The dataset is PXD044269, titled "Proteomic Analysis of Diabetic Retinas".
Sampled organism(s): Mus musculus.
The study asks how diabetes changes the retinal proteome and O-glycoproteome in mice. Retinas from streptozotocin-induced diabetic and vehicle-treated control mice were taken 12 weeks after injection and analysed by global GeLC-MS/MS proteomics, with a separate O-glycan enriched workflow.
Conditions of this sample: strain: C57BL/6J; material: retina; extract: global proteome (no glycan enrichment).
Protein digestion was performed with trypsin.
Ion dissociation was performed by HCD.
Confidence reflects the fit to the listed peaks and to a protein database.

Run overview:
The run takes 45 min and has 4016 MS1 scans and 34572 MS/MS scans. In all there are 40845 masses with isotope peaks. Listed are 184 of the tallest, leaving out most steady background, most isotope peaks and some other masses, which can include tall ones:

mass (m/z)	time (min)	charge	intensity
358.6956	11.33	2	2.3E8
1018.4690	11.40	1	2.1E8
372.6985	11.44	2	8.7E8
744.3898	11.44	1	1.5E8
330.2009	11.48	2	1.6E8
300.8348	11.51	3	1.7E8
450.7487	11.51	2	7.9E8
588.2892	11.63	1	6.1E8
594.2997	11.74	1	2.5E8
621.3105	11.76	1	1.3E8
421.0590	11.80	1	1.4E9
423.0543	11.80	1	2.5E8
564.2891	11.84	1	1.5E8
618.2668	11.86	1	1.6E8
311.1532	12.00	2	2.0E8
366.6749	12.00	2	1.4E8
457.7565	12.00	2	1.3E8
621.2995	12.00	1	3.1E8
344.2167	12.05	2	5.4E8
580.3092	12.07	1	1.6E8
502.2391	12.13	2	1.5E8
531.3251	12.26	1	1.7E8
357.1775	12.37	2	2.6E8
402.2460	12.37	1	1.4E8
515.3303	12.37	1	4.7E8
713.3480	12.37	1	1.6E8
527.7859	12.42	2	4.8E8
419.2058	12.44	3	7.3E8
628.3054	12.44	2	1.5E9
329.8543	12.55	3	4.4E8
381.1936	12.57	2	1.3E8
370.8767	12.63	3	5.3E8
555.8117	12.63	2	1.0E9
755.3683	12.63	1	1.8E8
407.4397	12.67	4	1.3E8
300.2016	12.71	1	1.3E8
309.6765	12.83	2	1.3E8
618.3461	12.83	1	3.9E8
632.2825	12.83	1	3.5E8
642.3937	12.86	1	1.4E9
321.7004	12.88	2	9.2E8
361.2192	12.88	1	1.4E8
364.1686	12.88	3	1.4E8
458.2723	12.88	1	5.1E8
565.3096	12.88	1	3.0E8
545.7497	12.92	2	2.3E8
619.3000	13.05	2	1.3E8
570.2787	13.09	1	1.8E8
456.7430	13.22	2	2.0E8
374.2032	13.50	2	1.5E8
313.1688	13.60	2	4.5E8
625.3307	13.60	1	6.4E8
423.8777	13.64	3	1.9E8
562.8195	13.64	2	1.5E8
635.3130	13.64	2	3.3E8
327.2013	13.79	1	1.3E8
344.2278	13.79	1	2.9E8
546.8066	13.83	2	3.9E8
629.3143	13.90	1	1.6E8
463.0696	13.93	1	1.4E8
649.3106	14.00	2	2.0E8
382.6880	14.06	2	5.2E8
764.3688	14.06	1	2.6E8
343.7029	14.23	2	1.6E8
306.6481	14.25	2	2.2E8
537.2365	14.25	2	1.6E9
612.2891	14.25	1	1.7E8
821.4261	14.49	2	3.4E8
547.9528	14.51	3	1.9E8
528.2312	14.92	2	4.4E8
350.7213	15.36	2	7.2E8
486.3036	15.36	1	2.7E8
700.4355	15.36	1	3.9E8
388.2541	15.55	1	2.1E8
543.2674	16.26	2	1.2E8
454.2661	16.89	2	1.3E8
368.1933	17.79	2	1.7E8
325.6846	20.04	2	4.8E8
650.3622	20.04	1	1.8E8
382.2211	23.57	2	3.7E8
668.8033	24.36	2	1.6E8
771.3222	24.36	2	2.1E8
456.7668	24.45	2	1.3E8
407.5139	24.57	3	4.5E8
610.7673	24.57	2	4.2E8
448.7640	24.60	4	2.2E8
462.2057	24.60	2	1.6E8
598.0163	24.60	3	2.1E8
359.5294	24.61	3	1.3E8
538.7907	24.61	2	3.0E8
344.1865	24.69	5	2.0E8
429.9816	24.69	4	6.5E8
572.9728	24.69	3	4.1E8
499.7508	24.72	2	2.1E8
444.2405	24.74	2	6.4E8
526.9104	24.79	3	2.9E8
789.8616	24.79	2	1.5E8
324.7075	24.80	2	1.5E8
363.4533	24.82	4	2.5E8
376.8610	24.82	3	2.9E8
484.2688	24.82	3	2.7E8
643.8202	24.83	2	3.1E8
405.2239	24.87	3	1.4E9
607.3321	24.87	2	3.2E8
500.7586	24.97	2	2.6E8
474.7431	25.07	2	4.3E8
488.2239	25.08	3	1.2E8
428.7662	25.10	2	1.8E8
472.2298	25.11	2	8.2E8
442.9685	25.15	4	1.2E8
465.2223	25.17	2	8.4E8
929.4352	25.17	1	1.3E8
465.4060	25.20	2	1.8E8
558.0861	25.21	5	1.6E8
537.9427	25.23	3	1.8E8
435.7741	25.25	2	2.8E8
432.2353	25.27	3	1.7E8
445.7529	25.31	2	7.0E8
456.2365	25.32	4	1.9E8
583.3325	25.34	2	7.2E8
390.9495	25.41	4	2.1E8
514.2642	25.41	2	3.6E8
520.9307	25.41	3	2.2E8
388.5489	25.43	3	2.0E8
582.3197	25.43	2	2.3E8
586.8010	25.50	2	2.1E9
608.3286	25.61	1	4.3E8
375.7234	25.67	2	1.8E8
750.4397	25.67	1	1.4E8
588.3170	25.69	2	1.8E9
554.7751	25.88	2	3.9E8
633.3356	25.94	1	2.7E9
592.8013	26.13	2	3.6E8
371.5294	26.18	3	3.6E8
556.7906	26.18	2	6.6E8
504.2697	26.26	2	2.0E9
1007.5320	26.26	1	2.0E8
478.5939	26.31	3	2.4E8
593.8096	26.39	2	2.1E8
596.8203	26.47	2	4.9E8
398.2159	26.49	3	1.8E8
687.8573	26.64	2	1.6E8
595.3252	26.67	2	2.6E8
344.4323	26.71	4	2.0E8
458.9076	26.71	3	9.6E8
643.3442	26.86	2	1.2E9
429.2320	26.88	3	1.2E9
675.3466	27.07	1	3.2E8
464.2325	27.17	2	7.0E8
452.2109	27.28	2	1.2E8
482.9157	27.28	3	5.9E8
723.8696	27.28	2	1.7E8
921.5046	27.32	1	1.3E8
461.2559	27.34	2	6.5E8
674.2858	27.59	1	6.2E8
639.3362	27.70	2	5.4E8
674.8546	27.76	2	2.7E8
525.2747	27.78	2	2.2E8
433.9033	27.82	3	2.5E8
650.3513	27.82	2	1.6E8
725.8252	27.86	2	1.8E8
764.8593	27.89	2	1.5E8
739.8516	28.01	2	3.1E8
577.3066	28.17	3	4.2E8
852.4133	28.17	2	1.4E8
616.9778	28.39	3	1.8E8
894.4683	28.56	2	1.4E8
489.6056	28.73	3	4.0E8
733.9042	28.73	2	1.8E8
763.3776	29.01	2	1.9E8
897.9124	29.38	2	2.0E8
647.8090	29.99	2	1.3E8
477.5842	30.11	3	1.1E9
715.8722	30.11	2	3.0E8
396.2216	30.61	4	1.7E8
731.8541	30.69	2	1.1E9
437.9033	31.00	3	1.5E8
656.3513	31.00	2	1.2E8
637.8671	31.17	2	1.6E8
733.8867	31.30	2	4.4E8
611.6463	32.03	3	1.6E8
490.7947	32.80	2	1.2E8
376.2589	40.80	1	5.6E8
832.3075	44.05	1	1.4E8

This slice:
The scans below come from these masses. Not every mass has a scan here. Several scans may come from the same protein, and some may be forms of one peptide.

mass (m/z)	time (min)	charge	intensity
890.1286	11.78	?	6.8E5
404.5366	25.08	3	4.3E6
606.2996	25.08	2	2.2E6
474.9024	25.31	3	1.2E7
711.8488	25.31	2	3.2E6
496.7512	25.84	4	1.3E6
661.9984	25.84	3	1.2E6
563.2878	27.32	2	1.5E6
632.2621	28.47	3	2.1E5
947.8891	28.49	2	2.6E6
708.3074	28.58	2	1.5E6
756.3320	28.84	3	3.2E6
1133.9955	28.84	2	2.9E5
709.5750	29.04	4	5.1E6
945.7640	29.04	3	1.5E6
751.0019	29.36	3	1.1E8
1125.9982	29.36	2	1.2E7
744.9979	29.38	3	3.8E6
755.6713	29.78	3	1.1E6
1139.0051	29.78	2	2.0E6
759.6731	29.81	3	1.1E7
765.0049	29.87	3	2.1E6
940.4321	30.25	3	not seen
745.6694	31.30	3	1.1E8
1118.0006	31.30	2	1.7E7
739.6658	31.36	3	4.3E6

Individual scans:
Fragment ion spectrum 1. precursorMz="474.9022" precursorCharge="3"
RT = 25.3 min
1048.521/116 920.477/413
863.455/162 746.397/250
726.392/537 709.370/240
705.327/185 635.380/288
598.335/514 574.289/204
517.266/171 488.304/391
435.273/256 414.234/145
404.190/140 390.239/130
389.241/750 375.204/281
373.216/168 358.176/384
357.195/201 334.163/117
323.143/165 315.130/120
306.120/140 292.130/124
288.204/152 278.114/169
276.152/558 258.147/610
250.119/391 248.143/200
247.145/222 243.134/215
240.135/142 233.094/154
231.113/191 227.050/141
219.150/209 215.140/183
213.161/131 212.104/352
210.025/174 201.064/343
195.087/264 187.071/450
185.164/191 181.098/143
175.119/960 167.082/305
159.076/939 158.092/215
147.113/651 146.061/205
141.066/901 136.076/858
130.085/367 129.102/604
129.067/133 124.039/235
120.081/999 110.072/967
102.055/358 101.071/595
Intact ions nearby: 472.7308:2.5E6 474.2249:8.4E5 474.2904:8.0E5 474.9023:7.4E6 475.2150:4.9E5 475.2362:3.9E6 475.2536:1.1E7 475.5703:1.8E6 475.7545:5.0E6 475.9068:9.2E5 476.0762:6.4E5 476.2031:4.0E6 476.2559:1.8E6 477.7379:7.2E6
Proposed peptide: PNYQGHQYFLR
Match confidence: 0.99
Peaks accounted for: 120.081: immonium F, 110.072: immonium H, 175.119: y1, 136.076: immonium Y, 101.071: immonium Q, 726.392: y5, 598.335: y4, 920.477: y7, 212.104: b2, 435.273: y3, 709.370: y5-NH3, 158.092: y1-NH3, 863.455: y6, 288.204: y2

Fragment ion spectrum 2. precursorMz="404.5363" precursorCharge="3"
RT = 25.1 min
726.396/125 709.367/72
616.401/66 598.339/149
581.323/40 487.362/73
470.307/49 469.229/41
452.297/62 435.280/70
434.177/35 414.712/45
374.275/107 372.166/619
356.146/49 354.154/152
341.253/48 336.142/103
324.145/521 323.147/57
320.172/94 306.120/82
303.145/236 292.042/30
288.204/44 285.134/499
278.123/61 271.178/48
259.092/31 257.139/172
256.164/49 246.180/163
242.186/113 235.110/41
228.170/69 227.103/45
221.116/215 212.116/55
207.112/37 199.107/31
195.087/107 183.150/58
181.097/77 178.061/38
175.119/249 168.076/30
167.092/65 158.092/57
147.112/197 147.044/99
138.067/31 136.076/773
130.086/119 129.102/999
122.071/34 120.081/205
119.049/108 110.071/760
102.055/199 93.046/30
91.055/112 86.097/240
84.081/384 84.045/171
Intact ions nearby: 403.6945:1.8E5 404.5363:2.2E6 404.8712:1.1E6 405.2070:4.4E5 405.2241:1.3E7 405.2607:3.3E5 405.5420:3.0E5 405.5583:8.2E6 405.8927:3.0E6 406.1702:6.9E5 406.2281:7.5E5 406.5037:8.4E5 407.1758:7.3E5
Compared with scan 1, this peptide measures about 211.10 Da lighter. Recurring here: that scan's y1, y2, y3, y4 and y5.
Proposed peptide: YQGHQYFLR
Match confidence: 0.90
Peaks accounted for: 136.076: immonium Y, 110.071: immonium H, 175.119: y1, 86.097: immonium L/I, 120.081: immonium F, 84.045: immonium Q-NH3, 598.339: y4, 726.396: y5, 709.367: y5-NH3, 435.280: y3, 323.147: internal QGH, 158.092: y1-NH3, 271.178: y2-NH3, 288.204: y2

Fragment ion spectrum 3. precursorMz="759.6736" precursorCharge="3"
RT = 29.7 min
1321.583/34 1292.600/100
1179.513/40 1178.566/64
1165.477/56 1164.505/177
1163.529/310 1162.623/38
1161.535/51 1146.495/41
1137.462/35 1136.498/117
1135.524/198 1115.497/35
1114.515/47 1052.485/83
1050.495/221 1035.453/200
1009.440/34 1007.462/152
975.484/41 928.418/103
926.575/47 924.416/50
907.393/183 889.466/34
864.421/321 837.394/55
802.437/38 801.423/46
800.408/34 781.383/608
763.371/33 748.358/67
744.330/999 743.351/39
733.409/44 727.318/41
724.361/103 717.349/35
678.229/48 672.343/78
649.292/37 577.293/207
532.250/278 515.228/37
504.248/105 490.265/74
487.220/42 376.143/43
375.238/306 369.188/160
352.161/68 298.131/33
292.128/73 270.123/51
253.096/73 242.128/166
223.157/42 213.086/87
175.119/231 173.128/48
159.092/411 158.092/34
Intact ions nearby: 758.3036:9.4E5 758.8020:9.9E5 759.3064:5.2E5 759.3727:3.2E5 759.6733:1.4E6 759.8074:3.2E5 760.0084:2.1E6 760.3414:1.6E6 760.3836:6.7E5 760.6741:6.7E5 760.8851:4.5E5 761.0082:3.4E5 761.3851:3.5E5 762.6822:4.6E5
Proposed peptide: [Delta:H(2)C(2)]-RGEYPDYQQWM[Oxidation]GFSDSIR
Match confidence: 0.85
Lower-ranked matches: anything else (0.15)
Peaks accounted for: 744.330: b6, 781.383: y7, 159.092: immonium W, 864.421: y8-CH4SO, 375.238: y3, 532.250: b4, 175.119: y1, 1050.495: y9-CH4SO, 577.293: y5, 1035.453: b8, 907.393: b7, 369.188: b3, 1007.462: a8, 724.361: y6, 928.418: y8, 213.086: internal PD, 490.265: y4, 292.128: internal YQ, 352.161: b3-NH3, 1178.566: y10-CH4SO, 515.228: b4-NH3, 158.092: y1-NH3, 763.371: y7-H2O

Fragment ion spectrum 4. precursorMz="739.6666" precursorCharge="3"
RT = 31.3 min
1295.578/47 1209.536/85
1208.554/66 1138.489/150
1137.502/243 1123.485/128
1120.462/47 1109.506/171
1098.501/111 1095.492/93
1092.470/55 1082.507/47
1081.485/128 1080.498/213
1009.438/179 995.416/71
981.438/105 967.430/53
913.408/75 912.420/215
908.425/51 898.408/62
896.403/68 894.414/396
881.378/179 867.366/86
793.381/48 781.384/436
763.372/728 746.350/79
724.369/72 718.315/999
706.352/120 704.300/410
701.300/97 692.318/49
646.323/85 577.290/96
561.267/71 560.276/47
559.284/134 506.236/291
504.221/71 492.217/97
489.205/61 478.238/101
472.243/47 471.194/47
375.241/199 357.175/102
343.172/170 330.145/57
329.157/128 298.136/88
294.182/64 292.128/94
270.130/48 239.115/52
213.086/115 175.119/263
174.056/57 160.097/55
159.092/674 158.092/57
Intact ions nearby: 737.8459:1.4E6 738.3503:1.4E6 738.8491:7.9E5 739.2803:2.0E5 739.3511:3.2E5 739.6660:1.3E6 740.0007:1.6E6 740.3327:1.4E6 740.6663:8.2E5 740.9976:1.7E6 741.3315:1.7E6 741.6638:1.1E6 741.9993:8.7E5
Proposed peptide: no confident match

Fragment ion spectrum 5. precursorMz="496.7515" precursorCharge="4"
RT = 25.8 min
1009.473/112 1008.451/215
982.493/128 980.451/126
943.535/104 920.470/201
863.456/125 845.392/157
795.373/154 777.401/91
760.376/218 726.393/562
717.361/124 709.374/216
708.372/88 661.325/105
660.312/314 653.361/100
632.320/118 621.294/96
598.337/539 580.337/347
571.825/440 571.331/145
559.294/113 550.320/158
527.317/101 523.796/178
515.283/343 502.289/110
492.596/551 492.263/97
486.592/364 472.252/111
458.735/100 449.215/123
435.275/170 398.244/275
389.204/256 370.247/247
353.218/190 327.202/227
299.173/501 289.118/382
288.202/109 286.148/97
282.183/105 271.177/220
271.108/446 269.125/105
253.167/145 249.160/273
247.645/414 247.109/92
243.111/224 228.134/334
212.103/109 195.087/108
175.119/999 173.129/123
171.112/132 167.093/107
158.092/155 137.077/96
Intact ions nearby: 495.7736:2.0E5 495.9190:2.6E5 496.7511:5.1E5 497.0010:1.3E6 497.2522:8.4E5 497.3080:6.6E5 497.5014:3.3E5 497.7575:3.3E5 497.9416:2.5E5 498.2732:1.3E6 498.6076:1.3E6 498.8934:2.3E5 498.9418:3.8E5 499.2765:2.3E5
Relative to scan 1, this peptide measures about 561.29 Da heavier. The peaks in common include that scan's y1, y2, y3, y4, y5, y6 and y7.
Proposed peptide: LYERPNYQGHQYFLR
Match confidence: 0.99
Peaks accounted for: 175.119: y1, 726.393: y5, 598.337: y4, 249.160: a2, 271.177: y2-NH3, 709.374: y5-NH3, 920.470: y7, 435.275: y3, 158.092: y1-NH3, 863.456: y6, 449.215: internal YER, 288.202: y2, 621.294: b10-NH3++

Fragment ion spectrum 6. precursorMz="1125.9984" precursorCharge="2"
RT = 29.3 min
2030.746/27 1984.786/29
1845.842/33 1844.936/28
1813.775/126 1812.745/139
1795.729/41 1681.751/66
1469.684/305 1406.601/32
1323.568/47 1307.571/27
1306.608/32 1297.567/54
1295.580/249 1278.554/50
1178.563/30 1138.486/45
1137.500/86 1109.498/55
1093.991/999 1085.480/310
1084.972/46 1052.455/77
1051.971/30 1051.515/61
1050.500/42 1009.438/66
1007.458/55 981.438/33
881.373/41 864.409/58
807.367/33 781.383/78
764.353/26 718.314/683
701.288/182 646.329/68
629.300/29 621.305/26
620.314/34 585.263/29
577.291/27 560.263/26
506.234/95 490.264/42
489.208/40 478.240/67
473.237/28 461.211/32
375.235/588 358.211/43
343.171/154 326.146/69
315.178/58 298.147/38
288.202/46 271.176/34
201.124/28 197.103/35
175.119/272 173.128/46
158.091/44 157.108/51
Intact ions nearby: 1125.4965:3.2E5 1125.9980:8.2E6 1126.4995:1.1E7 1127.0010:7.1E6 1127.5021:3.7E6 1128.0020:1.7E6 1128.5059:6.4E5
Relative to scan 3, this peptide measures about 26.02 Da lighter. The peaks in common include scan 3's y1, y3, y4, y5 and y7. Moved by the same mass: scan 3's b3 to 343.171, b4 to 506.234, b6 to 718.314, b7 to 881.373, b8 to 1009.438.
Proposed peptide: RGEYPDYQQWM[Oxidation]GFSDSIR
Match confidence: 0.99
Peaks accounted for: 1093.991: parent-CH4SO++, 718.314: b6, 375.235: y3, 1469.684: y12-CH4SO, 175.119: y1, 1295.580: a10, 701.288: b6-NH3, 343.171: b3, 506.234: b4, 1137.500: b9, 781.383: y7, 326.146: b3-NH3, 478.240: a4, 1681.751: y14-CH4SO, 1009.438: b8, 315.178: a3, 1109.498: a9, 157.108: y1-H2O, 1323.568: b10, 288.202: y2, 173.128: internal SI-CO, 158.091: y1-NH3, 358.211: y3-NH3, 1050.500: y9-CH4SO, 490.264: y4, 881.373: b7, 489.208: b4-NH3, 197.103: b2-NH3, 271.176: y2-NH3, 981.438: a8, 1406.601: b11-CH4SO, 1306.608: y11-CH4SO, 1178.563: y10-CH4SO, 473.237: y4-NH3, 201.124: internal SI, 577.291: y5, 560.263: y5-NH3, 764.353: y7-NH3

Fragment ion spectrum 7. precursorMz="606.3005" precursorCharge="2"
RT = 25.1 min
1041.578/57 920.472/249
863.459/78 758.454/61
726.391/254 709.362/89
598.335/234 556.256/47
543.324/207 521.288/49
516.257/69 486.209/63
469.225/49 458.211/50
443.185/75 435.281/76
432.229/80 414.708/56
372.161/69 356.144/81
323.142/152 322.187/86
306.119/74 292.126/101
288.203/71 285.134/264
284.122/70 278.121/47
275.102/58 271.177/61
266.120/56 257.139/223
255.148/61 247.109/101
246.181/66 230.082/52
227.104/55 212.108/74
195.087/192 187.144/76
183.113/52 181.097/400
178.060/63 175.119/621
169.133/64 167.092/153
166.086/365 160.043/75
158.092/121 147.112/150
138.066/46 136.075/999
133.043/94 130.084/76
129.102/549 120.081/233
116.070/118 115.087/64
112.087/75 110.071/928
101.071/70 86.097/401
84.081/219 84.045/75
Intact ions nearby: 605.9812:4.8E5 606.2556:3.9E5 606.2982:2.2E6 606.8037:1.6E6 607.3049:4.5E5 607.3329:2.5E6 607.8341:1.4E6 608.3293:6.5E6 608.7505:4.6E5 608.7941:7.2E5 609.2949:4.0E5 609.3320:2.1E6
Same neutral mass as scan 2, at another charge and at about the same time. The peaks in common include that scan's y1, y2, y4 and y5.
Proposed peptide: YQGHQYFLR
Match confidence: 0.99
Peaks accounted for: 136.075: immonium Y, 110.071: immonium H, 175.119: y1, 86.097: immonium L/I, 726.391: y5, 920.472: y7, 598.335: y4, 120.081: immonium F, 195.087: internal GH, 167.092: internal GH-CO, 158.092: y1-NH3, 292.126: b2, 709.362: y5-NH3, 432.229: y6++, 84.045: immonium Q-NH3, 112.087: immonium R-NH3, 288.203: y2, 101.071: immonium Q, 516.257: y8-NH3++, 486.209: b4, 271.177: y2-NH3, 275.102: b2-NH3, 458.211: a4

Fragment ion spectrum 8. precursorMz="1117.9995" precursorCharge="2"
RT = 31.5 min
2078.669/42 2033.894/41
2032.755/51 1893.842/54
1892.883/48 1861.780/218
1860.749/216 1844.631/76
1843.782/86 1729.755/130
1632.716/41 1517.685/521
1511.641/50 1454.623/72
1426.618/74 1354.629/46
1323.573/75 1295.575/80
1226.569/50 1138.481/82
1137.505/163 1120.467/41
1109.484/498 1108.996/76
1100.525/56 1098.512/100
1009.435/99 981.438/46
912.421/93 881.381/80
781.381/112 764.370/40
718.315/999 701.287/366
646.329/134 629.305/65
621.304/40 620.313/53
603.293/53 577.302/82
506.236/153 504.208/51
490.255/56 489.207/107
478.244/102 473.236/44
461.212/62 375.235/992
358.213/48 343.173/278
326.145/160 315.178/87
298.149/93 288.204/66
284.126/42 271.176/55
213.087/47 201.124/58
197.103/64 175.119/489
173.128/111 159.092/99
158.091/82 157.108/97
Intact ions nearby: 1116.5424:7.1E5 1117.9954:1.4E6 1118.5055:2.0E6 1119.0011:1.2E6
Against scan 6, this peptide measures about 16.00 Da lighter. The peaks in common include that scan's b9, b10, y1, y2, y3, y4, y5 and y7.
Proposed peptide: RGEYPDYQQWMGFSDSIR
Match confidence: 0.99
Peaks accounted for: 718.315: b6, 375.235: y3, 1517.685: y12, 1109.484: parent-NH3++, 175.119: y1, 701.287: b6-NH3, 343.173: b3, 1860.749: b15, 1137.505: b9, 326.145: b3-NH3, 506.236: b4, 1729.755: y14, 781.381: y7, 173.128: internal SI-CO, 489.207: b4-NH3, 478.244: a4, 1098.512: y9, 159.092: immonium W, 1009.435: b8, 157.108: y1-H2O, 912.421: y8, 315.178: a3, 577.302: y5, 158.091: y1-NH3, 1295.575: a10, 881.381: b7, 1108.996: parent-H2O++, 1323.573: b10, 1426.618: a11, 1454.623: b11, 288.204: y2, 197.103: b2-NH3, 201.124: internal SI, 490.255: y4, 271.176: y2-NH3, 603.293: b5, 504.208: internal PDYQ, 1226.569: y10, 1511.641: b12, 358.213: y3-NH3, 213.087: internal PD, 981.438: a8, 1354.629: y11, 473.236: y4-NH3, 1632.716: y13, 1120.467: b9-NH3, 764.370: y7-NH3

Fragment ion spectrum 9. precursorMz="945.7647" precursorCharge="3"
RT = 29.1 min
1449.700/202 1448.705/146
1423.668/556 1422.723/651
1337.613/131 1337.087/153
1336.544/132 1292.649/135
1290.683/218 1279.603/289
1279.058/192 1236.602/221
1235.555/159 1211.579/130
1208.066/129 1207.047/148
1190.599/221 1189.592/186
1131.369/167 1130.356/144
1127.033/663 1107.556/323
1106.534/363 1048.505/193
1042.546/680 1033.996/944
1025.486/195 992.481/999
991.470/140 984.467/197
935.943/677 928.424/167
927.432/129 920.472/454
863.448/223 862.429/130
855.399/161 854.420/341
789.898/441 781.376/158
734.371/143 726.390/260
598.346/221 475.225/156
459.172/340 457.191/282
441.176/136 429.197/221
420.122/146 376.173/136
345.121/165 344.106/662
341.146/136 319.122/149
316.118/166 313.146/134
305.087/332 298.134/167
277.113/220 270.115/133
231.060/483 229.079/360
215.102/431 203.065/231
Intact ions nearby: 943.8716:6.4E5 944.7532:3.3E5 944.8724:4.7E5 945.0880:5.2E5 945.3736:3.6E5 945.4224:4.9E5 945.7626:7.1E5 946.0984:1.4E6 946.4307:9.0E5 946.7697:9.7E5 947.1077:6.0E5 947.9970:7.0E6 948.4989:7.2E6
Relative to scan 5, the neutral mass is about 851.30 Da heavier. The peaks in common include scan 5's y5, y6 and y7.
Proposed peptide: VDSGC[Carbamidomethyl]WM[Oxidation]LYERPNYQGHQYFLR
Match confidence: 0.90
Peaks accounted for: 992.481: y15++, 935.943: y14++, 920.472: y7, 789.898: y12++, 215.102: b2, 854.420: y13++, 726.390: y5, 863.448: y6, 781.376: y12-NH3++, 341.146: b4-H2O, 1211.579: y9, 927.432: y14-NH3++

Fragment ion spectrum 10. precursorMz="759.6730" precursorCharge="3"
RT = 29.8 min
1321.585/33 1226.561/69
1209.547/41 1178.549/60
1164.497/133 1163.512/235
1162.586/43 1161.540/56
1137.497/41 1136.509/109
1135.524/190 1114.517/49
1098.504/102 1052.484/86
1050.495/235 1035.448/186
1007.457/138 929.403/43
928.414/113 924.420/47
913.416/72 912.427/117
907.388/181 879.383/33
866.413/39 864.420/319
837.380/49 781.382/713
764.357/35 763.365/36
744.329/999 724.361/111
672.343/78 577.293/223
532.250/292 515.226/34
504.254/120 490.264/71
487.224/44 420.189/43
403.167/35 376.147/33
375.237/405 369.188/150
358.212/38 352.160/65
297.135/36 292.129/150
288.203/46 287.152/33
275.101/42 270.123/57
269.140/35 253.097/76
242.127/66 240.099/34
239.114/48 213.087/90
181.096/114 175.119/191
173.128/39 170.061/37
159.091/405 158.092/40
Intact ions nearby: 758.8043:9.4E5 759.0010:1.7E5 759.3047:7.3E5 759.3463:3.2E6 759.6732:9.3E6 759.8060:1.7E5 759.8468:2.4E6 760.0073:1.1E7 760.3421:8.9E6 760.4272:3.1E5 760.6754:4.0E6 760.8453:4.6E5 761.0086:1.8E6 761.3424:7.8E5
Same precursor as scan 3 and at about the same time. The peaks in common include scan 3's b8, y1, y3, y4, y5, y6, y7 and y8.
Proposed peptide: [Delta:H(2)C(2)]-RGEYPDYQQWM[Oxidation]GFSDSIR
Match confidence: 0.90
Peaks accounted for: 744.329: b6, 781.382: y7, 159.091: immonium W, 375.237: y3, 864.420: y8-CH4SO, 532.250: b4, 1163.512: b9, 1050.495: y9-CH4SO, 577.293: y5, 175.119: y1, 1035.448: b8, 907.388: b7, 292.129: internal YQ, 369.188: b3, 1007.457: a8, 504.254: a4, 928.414: y8, 724.361: y6, 213.087: internal PD, 490.264: y4, 352.160: b3-NH3, 1178.549: y10-CH4SO, 288.203: y2, 420.189: internal YQQ, 158.092: y1-NH3, 358.212: y3-NH3, 763.365: y7-H2O, 764.357: y7-NH3, 515.226: b4-NH3, 376.147: internal YPD

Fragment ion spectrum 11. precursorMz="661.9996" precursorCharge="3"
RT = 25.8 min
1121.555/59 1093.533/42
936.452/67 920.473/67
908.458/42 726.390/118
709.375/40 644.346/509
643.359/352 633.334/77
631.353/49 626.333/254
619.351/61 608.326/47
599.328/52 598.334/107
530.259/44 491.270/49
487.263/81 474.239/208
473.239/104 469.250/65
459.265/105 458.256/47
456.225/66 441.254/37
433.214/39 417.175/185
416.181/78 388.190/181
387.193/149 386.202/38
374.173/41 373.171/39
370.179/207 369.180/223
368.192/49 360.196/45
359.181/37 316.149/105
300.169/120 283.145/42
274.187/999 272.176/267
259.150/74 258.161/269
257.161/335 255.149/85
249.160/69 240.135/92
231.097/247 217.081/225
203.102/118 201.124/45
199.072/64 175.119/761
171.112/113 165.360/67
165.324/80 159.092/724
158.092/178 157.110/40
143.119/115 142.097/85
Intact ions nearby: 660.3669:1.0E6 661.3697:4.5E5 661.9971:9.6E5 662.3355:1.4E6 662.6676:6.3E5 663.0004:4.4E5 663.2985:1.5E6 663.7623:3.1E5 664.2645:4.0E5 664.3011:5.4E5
The same neutral mass as scan 5, at another charge and at about the same time. Recurring here: that scan's y1, y4, y5 and y7.
Proposed peptide: LYERPNYQGHQYFLR
Match confidence: 0.90
Peaks accounted for: 175.119: y1, 388.190: b3-H2O, 158.092: y1-NH3, 726.390: y5, 598.334: y4, 249.160: a2, 920.473: y7, 936.452: b7, 908.458: a7, 709.375: y5-NH3, 157.110: y1-H2O

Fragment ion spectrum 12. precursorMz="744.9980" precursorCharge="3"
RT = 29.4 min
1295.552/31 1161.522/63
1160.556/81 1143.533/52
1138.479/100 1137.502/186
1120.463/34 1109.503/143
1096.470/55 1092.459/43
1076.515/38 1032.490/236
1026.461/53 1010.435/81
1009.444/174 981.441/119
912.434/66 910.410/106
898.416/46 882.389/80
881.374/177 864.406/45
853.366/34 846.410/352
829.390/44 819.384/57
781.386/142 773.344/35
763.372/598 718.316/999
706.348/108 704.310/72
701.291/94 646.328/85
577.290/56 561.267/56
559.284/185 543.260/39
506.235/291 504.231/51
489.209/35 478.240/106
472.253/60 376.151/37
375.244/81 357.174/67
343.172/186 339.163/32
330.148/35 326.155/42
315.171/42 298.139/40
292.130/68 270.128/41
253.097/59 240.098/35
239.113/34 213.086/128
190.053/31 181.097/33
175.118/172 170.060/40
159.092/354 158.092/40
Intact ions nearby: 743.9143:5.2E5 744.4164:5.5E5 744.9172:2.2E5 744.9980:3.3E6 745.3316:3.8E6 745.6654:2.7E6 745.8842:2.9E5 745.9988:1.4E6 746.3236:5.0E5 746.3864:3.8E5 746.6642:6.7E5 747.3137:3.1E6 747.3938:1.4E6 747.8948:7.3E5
Proposed peptide: unassigned

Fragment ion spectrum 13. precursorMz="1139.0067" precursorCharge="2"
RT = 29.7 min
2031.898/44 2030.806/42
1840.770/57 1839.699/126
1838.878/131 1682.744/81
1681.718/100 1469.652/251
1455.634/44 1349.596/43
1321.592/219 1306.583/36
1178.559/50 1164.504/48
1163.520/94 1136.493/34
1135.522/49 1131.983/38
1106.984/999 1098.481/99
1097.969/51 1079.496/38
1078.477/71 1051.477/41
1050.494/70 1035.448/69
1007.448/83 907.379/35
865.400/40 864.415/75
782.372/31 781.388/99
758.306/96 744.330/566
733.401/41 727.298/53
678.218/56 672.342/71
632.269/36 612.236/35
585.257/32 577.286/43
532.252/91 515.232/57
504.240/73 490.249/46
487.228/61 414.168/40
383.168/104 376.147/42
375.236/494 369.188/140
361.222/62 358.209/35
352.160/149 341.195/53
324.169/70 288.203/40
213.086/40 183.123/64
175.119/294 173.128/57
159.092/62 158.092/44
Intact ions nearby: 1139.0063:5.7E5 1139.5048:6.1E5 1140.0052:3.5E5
Same neutral mass as scan 3, in a different charge state and at about the same time. Recurring here: that scan's b4, b6, b7, b8, y1, y3, y5 and y7.
Proposed peptide: [Delta:H(2)C(2)]-RGEYPDYQQWM[Oxidation]GFSDSIR
Match confidence: 0.85
Lower-ranked matches: anything else (0.15)
Peaks accounted for: 744.330: b6, 375.236: y3, 175.119: y1, 1321.592: a10, 352.160: b3-NH3, 369.188: b3, 781.388: y7, 1163.520: b9, 532.252: b4, 864.415: y8-CH4SO, 1050.494: y9-CH4SO, 1035.448: b8, 183.123: b1, 159.092: immonium W, 515.232: b4-NH3, 727.298: b6-NH3, 341.195: a3, 1178.559: y10-CH4SO, 1135.522: a9, 158.092: y1-NH3, 577.286: y5, 1349.596: b10, 288.203: y2, 632.269: internal PDYQQ, 907.379: b7, 358.209: y3-NH3

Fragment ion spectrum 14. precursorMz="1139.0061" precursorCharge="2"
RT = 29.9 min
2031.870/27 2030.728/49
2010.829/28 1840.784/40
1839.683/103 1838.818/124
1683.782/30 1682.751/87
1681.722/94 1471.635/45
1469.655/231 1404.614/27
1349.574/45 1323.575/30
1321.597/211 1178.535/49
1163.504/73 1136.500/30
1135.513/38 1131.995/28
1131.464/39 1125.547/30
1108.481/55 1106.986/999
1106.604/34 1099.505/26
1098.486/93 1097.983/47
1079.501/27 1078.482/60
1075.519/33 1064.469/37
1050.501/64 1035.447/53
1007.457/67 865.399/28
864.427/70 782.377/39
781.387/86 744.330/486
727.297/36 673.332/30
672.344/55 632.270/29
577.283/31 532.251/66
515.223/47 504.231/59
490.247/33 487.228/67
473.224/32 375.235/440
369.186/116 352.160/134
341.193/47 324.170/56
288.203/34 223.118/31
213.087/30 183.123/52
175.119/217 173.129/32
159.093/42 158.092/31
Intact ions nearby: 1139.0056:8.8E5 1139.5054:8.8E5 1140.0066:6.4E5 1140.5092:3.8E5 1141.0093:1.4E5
Same neutral mass as scan 10, in a different charge state and at about the same time. Shared peaks include that scan's b6, b8, b9, y1, y2, y3, y5 and y7.
Proposed peptide: [Delta:H(2)C(2)]-RGEYPDYQQWM[Oxidation]GFSDSIR
Match confidence: 0.90
Peaks accounted for: 744.330: b6, 375.235: y3, 175.119: y1, 1321.597: a10, 352.160: b3-NH3, 369.186: b3, 781.387: y7, 1163.504: b9, 1007.457: a8, 532.251: b4, 1050.501: y9-CH4SO, 1035.447: b8, 183.123: b1, 341.193: a3, 515.223: b4-NH3, 1349.574: b10, 159.093: immonium W, 1135.513: a9, 727.297: b6-NH3, 288.203: y2, 158.092: y1-NH3, 577.283: y5, 223.118: b2-NH3, 632.270: internal PDYQQ

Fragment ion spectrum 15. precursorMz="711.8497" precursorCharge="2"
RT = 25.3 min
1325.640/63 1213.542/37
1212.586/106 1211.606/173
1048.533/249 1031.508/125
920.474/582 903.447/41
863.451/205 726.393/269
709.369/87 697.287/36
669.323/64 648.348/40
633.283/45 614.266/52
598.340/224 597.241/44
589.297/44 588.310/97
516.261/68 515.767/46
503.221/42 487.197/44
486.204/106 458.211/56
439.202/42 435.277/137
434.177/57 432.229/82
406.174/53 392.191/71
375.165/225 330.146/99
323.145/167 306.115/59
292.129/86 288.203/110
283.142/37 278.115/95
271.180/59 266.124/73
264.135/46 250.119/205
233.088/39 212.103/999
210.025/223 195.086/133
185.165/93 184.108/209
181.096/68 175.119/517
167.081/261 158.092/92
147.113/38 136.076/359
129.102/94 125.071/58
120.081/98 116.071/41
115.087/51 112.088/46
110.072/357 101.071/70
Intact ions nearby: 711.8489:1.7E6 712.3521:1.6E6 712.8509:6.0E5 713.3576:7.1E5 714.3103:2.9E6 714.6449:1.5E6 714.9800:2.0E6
Same neutral mass as scan 1, at another charge and at about the same time. Recurring here: that scan's b2, y1, y2, y4, y5, y6 and y7.
Proposed peptide: PNYQGHQYFLR
Match confidence: 0.99
Peaks accounted for: 212.103: b2, 920.474: y7, 175.119: y1, 136.076: immonium Y, 110.072: immonium H, 726.393: y5, 1048.533: y8, 375.165: b3, 598.340: y4, 184.108: a2, 863.451: y6, 250.119: internal NY-CO, 1211.606: y9, 323.145: internal QGH, 195.086: internal GH, 1031.508: y8-NH3, 288.203: y2, 120.081: immonium F, 278.115: internal NY, 158.092: y1-NH3, 709.369: y5-NH3, 292.129: internal YQ, 432.229: y6++, 266.124: internal HQ, 101.071: immonium Q, 516.261: y8-NH3++, 1325.640: y10, 271.180: y2-NH3, 406.174: internal NYQ, 112.088: immonium R-NH3, 264.135: internal YQ-CO, 503.221: b4, 903.447: y7-NH3

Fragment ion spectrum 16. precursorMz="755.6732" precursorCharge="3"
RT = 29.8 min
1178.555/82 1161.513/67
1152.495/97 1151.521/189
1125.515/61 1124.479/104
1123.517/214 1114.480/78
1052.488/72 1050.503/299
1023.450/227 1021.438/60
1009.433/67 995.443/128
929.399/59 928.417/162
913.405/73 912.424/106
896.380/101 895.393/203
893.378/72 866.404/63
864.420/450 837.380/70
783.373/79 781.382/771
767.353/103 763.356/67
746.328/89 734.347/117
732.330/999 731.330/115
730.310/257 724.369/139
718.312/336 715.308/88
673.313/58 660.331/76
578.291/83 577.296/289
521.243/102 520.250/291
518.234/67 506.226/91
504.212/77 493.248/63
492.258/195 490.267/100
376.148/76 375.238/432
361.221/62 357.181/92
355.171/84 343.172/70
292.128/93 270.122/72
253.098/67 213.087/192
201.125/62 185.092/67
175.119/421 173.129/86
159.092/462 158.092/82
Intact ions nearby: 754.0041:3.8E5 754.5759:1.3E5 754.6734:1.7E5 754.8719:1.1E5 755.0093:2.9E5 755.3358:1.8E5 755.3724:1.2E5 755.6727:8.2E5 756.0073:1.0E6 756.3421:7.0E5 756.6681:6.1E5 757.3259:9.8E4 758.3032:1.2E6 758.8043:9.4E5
Against scan 6, the neutral mass is about 14.02 Da heavier. Recurring here: that scan's y1, y3, y4, y5 and y7. Shifted by that mass: that scan's b3 to 357.181, b4 to 520.250, b6 to 732.330, b7 to 895.393, b8 to 1023.450.
Proposed peptide: RGE[Methyl]YPDYQQWM[Oxidation]GFSDSIR
Match confidence: 0.75
Lower-ranked matches: RGEYPD[Methyl]YQQWM[Oxidation]GFSDSIR (0.05); anything else (0.20)
Fragments explained for the leading candidate: 732.330: b6, 781.382: y7, 159.092: immonium W, 864.420: y8-CH4SO, 375.238: y3, 175.119: y1, 1050.503: y9-CH4SO, 520.250: b4, 577.296: y5, 1023.450: b8, 1123.517: a9, 895.393: b7, 492.258: a4, 213.087: internal PD, 1151.521: b9, 928.417: y8, 724.369: y6, 767.353: y12++, 490.267: y4, 292.128: internal YQ, 357.181: b3, 715.308: b6-NH3, 173.129: internal SI-CO, 158.092: y1-NH3, 1178.555: y10-CH4SO, 1114.480: y9, 504.212: internal PDYQ, 376.148: internal YPD, 185.092: internal PD-CO, 201.125: internal SI

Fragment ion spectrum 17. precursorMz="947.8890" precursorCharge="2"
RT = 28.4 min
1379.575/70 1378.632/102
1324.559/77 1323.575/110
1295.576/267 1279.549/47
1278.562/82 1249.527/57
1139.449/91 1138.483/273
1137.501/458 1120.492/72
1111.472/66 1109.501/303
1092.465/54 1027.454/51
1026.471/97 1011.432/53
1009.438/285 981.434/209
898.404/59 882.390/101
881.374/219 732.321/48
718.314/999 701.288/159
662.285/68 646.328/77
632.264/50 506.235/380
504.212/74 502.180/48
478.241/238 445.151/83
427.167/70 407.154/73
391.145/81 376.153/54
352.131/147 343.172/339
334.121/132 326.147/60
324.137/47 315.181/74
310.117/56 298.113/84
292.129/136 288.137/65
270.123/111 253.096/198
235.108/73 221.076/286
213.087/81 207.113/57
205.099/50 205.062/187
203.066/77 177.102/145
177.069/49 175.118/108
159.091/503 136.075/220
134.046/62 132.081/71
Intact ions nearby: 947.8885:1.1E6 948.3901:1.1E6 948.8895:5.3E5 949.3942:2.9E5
Compared with scan 6, this peptide measures about 356.22 Da lighter. Recurring here: that scan's b3, b4, b6, b7, b8, b9 and b10. Shifted by that mass: scan 6's y4 to 134.046 (y1 here), y5 to 221.076 (y2 here).
Proposed peptide: RGEYPDYQQWM[Oxidation]GFSD
Match confidence: 0.99
Peaks accounted for: 718.314: b6, 159.091: immonium W, 1137.501: b9, 506.235: b4, 343.172: b3, 1109.501: a9, 221.076: y2, 1009.438: b8, 1295.576: a10, 478.241: a4, 136.075: immonium Y, 881.374: b7, 701.288: b6-NH3, 352.131: internal M[Oxidation]GF, 177.102: internal GF-CO, 292.129: internal YQ, 334.121: internal WM[Oxidation], 1323.575: b10, 213.087: internal PD, 391.145: internal WM[Oxidation]G, 203.066: y2-H2O, 504.212: internal PDYQ, 315.181: a3, 235.108: internal FS, 407.154: y4-H2O, 662.285: b10++, 134.046: y1, 326.147: b3-NH3, 207.113: internal FS-CO, 376.153: internal YPD, 205.099: internal GF, 632.264: internal PDYQQ

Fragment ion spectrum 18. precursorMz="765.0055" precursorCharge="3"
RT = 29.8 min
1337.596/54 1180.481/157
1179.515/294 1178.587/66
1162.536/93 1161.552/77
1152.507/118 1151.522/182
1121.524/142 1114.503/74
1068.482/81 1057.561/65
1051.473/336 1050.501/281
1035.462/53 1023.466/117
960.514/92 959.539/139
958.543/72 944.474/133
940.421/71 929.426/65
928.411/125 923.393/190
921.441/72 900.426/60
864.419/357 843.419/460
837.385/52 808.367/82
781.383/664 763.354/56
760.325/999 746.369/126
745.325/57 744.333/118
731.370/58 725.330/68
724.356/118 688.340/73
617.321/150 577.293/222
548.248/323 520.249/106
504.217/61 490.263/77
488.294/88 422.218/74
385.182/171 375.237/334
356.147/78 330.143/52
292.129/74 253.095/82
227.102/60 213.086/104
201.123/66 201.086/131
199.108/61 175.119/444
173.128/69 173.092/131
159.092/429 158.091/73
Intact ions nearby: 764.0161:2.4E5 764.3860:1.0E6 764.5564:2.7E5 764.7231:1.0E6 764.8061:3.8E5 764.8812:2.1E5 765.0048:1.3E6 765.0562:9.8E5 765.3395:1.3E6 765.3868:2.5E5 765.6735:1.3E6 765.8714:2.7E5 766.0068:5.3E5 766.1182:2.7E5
Compared with scan 6, this peptide measures about 42.01 Da heavier. The peaks in common include scan 6's y1, y3, y4, y5 and y7. Shifted by that mass: scan 6's b3 to 385.182, b4 to 548.248, b6 to 760.325, b7 to 923.393, b9 to 1179.515.
Proposed peptide: [Acetyl]-RGEYPDYQQWM[Oxidation]GFSDSIR
Match confidence: 0.85
Lower-ranked matches: anything else (0.15)
Peaks accounted for: 760.325: b6, 781.383: y7, 175.119: y1, 159.092: immonium W, 864.419: y8-CH4SO, 375.237: y3, 548.248: b4, 1179.515: b9, 1050.501: y9-CH4SO, 577.293: y5, 923.393: b7, 385.182: b3, 928.411: y8, 724.356: y6, 520.249: a4, 213.086: internal PD, 490.263: y4, 1114.503: y9, 292.129: internal YQ, 158.091: y1-NH3, 173.128: internal SI-CO, 201.123: internal SI

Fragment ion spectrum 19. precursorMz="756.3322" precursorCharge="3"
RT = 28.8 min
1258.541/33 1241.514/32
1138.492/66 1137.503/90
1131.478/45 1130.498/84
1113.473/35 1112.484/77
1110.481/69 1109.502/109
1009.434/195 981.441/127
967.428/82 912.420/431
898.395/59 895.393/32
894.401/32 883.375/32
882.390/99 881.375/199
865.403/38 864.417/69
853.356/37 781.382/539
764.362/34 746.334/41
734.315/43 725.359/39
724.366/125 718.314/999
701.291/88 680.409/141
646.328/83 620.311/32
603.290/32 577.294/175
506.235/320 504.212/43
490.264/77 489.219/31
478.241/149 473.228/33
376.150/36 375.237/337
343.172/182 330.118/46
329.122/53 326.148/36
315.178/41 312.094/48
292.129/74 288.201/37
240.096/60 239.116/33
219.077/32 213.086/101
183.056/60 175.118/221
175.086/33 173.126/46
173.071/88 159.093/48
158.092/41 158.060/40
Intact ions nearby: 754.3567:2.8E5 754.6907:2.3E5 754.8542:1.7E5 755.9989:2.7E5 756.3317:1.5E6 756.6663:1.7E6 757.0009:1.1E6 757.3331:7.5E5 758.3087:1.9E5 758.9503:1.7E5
Compared with scan 8, this peptide measures about 31.99 Da heavier. Recurring here: that scan's b9, y1, y2, y3, y4, y5, y7 and y8. Shifted by that mass: scan 8's y9 to 1130.498, y10 to 1258.541.
Proposed peptide: RGEYPDYQQW[Dioxidation]MGFSDSIR
Match confidence: 0.90
Peaks accounted for: 718.314: b6, 781.382: y7, 912.420: y8, 375.237: y3, 506.235: b4, 175.118: y1, 881.375: b7, 1009.434: b8, 343.172: b3, 577.294: y5, 478.241: a4, 981.441: a8, 724.366: y6, 1109.502: a9, 213.086: internal PD, 1137.503: b9, 701.291: b6-NH3, 1130.498: y9, 1112.484: y9-H2O, 490.264: y4, 292.129: internal YQ, 159.093: immonium W, 504.212: internal PDYQ, 315.178: a3, 158.092: y1-NH3, 288.201: y2, 376.150: internal YPD, 326.148: b3-NH3, 1113.473: y9-NH3, 764.362: y7-NH3, 473.228: y4-NH3, 1258.541: y10, 1241.514: y10-NH3, 603.290: b5, 895.393: y8-NH3, 894.401: y8-H2O, 489.219: b4-NH3

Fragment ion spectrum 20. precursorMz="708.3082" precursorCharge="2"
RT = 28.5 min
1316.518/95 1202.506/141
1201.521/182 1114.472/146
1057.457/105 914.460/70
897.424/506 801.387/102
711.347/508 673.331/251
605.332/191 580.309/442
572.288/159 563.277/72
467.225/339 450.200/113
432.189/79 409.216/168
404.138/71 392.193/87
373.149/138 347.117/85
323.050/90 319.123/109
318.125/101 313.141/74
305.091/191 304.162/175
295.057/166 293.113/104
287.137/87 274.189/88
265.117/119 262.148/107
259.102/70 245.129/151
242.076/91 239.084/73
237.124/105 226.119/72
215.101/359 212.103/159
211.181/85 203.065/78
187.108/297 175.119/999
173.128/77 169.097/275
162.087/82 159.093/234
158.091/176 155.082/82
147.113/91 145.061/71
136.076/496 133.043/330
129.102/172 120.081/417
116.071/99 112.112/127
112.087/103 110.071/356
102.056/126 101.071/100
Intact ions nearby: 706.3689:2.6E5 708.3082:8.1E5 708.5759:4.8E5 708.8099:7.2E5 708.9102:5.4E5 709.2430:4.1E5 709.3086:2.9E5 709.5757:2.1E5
Proposed peptide: VDSGC[Carbamidomethyl]WMLYER
Match confidence: 0.99
Peaks accounted for: 175.119: y1, 711.347: y5, 897.424: y6, 136.076: immonium Y, 580.309: y4, 215.101: b2, 467.225: y3, 133.043: immonium C(cam), 187.108: a2, 159.093: immonium W, 305.091: internal SGC[Carbamidomethyl], 1201.521: y9, 158.091: y1-NH3, 304.162: y2, 245.129: internal ML, 1114.472: y8, 102.056: immonium E, 265.117: internal YE-CO, 450.200: y3-NH3, 319.123: internal C[Carbamidomethyl]W-CO, 1057.457: y7, 293.113: internal YE, 112.087: immonium R-NH3, 318.125: internal WM, 1316.518: y10, 287.137: y2-NH3, 347.117: internal C[Carbamidomethyl]W, 203.065: internal DS, 563.277: y4-NH3, 404.138: internal GC[Carbamidomethyl]W, 145.061: internal SG

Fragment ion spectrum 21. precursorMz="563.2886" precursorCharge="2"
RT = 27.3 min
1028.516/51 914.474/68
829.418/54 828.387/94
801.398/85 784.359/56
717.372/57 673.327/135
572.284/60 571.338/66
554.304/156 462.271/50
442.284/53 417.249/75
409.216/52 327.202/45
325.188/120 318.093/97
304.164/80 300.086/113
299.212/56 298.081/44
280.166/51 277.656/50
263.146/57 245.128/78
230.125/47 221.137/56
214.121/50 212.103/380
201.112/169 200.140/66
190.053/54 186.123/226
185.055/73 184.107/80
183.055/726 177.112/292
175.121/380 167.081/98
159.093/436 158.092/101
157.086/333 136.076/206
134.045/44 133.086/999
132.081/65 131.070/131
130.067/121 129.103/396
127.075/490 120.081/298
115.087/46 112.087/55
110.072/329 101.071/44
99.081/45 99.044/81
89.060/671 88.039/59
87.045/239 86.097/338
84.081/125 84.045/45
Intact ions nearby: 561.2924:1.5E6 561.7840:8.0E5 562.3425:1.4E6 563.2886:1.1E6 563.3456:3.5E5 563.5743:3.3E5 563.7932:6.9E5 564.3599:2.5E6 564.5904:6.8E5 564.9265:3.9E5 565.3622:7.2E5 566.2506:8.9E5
Proposed peptide: PNLQTYFSR
Match confidence: 0.99
Peaks accounted for: 212.103: b2, 175.121: y1, 86.097: immonium L/I, 120.081: immonium F, 136.076: immonium Y, 554.304: b5, 673.327: y5, 325.188: b3, 158.092: y1-NH3, 801.398: y6, 184.107: a2, 245.128: y2-NH3, 914.474: y7, 572.284: y4, 784.359: y6-NH3, 112.087: immonium R-NH3, 409.216: y3, 1028.516: y8, 84.045: immonium Q-NH3, 101.071: immonium Q

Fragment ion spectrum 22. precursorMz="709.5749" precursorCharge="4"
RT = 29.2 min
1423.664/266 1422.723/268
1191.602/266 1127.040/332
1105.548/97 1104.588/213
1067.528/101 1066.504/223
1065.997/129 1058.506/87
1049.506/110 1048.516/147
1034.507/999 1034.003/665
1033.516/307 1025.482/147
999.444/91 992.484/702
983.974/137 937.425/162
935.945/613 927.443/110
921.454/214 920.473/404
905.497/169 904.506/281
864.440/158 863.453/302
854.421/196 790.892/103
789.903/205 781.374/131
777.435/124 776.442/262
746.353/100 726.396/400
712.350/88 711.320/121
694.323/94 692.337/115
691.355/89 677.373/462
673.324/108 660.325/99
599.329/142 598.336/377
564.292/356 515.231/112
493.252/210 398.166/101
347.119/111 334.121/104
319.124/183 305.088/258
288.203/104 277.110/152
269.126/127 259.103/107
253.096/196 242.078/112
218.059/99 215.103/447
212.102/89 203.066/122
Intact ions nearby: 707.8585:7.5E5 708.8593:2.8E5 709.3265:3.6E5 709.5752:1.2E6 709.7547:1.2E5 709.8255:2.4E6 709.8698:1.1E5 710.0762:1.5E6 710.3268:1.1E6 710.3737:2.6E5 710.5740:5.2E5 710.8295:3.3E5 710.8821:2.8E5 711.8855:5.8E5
Same neutral mass as scan 9, in a different charge state and at about the same time. The peaks in common include that scan's b2, y5, y6, y7, y12++, y13++, y14++ and y15++.
Proposed peptide: VDSGC[Carbamidomethyl]WM[Oxidation]LYERPNYQGHQYFLR
Match confidence: 0.99
Peaks accounted for: 992.484: y15++, 935.945: y14++, 215.103: b2, 920.473: y7, 726.396: y5, 598.336: y4, 863.453: y6, 1066.504: y16++ M+1, 789.903: y12++, 854.421: y13++, 1048.516: y8, 983.974: y15-NH3++, 781.374: y12-NH3++, 1065.997: y16++, 927.443: y14-NH3++, 288.203: y2
Looks chimeric with: GAVSAEQVIAGFNR [z=2] - 493.252: y4, 564.292: y5, 677.373: y6, 776.442: y7, 904.506: y8

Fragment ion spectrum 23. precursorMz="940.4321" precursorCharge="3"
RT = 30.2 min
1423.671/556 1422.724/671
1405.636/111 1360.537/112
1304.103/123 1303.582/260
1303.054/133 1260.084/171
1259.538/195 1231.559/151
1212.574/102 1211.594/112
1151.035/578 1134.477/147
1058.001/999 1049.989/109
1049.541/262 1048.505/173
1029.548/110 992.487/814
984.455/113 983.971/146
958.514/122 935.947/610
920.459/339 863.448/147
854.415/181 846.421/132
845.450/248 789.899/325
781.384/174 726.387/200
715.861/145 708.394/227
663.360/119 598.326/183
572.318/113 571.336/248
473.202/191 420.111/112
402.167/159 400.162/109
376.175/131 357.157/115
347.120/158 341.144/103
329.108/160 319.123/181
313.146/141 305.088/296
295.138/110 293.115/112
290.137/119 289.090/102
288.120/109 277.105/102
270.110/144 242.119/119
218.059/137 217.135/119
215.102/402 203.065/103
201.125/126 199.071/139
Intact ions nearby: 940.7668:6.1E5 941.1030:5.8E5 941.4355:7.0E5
Compared with scan 22, this peptide measures about 16.00 Da lighter. The peaks in common include that scan's y5, y6, y7, y8, y12++, y13++, y14++ and y15++. Moved by the same mass, divided by the ion's charge: that scan's y16++ to 1058.001.
Proposed peptide: VDSGC[Carbamidomethyl]WMLYERPNYQGHQYFLR
Match confidence: 0.99
Peaks accounted for: 1058.001: y16++, 992.487: y15++, 935.947: y14++, 1151.035: y17++, 215.102: b2, 920.459: y7, 789.899: y12++, 305.088: internal SGC[Carbamidomethyl], 726.387: y5, 598.326: y4, 854.415: y13++, 781.384: y12-NH3++, 1048.505: y8, 863.448: y6, 983.971: y15-NH3++, 218.059: internal GC[Carbamidomethyl], 846.421: y6-NH3, 1211.594: y9, 1405.636: y11-NH3, 341.144: b4-H2O, 203.065: internal DS

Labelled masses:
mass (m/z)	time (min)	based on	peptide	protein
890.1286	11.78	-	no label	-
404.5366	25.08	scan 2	YQGHQYFLR	Crygc (or a close relative)
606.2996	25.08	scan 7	YQGHQYFLR	Crygc (or a close relative)
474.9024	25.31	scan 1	PNYQGHQYFLR	Crygc (or a close relative)
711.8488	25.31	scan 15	PNYQGHQYFLR	Crygc (or a close relative)
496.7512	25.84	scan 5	LYERPNYQGHQYFLR	Crygc (or a close relative)
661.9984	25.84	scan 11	LYERPNYQGHQYFLR	Crygc (or a close relative)
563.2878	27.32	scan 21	PNLQTYFSR	Crygc (or a close relative)
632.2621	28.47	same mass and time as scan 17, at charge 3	RGEYPDYQQWM[Oxidation]GFSD	Crygc (or a close relative)
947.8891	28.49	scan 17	RGEYPDYQQWM[Oxidation]GFSD	Crygc (or a close relative)
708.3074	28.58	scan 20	VDSGC[Carbamidomethyl]WMLYER	Crygc (or a close relative)
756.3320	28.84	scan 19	RGEYPDYQQW[Dioxidation]MGFSDSIR	Crygc (or a close relative)
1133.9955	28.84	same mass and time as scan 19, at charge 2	RGEYPDYQQW[Dioxidation]MGFSDSIR	Crygc (or a close relative)
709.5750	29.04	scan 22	VDSGC[Carbamidomethyl]WM[Oxidation]LYERPNYQGHQYFLR	Crygc (or a close relative)
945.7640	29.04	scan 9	VDSGC[Carbamidomethyl]WM[Oxidation]LYERPNYQGHQYFLR	Crygc (or a close relative)
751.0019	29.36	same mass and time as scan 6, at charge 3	RGEYPDYQQWM[Oxidation]GFSDSIR	Crygc (or a close relative)
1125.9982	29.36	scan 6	RGEYPDYQQWM[Oxidation]GFSDSIR	Crygc (or a close relative)
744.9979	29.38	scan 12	no label	-
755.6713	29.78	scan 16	RGE[Methyl]YPDYQQWM[Oxidation]GFSDSIR (uncertain)	Crygc (or a close relative), if the peptide is right
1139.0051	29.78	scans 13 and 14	[Delta:H(2)C(2)]-RGEYPDYQQWM[Oxidation]GFSDSIR	Crygc (or a close relative)
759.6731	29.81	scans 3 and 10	[Delta:H(2)C(2)]-RGEYPDYQQWM[Oxidation]GFSDSIR	Crygc (or a close relative)
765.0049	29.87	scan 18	[Acetyl]-RGEYPDYQQWM[Oxidation]GFSDSIR	Crygc (or a close relative)
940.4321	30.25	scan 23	VDSGC[Carbamidomethyl]WMLYERPNYQGHQYFLR	Crygc (or a close relative)
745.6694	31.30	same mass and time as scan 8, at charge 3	RGEYPDYQQWMGFSDSIR	Crygc (or a close relative)
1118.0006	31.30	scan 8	RGEYPDYQQWMGFSDSIR	Crygc (or a close relative)
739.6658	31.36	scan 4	no label	-

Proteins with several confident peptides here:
- Scans 1, 2, 3, 5, 6, 7, 8, 9, 10, 11, 13, 14, 15, 17, 18, 19, 20, 21, 22 and 23: 8 peptides of Gamma-crystallin C (Crygc, Q61597). These scans cover residues 24-32 and 38-77 of its 174 residues. Each could also come from a close relative. Scan 16 may belong here too.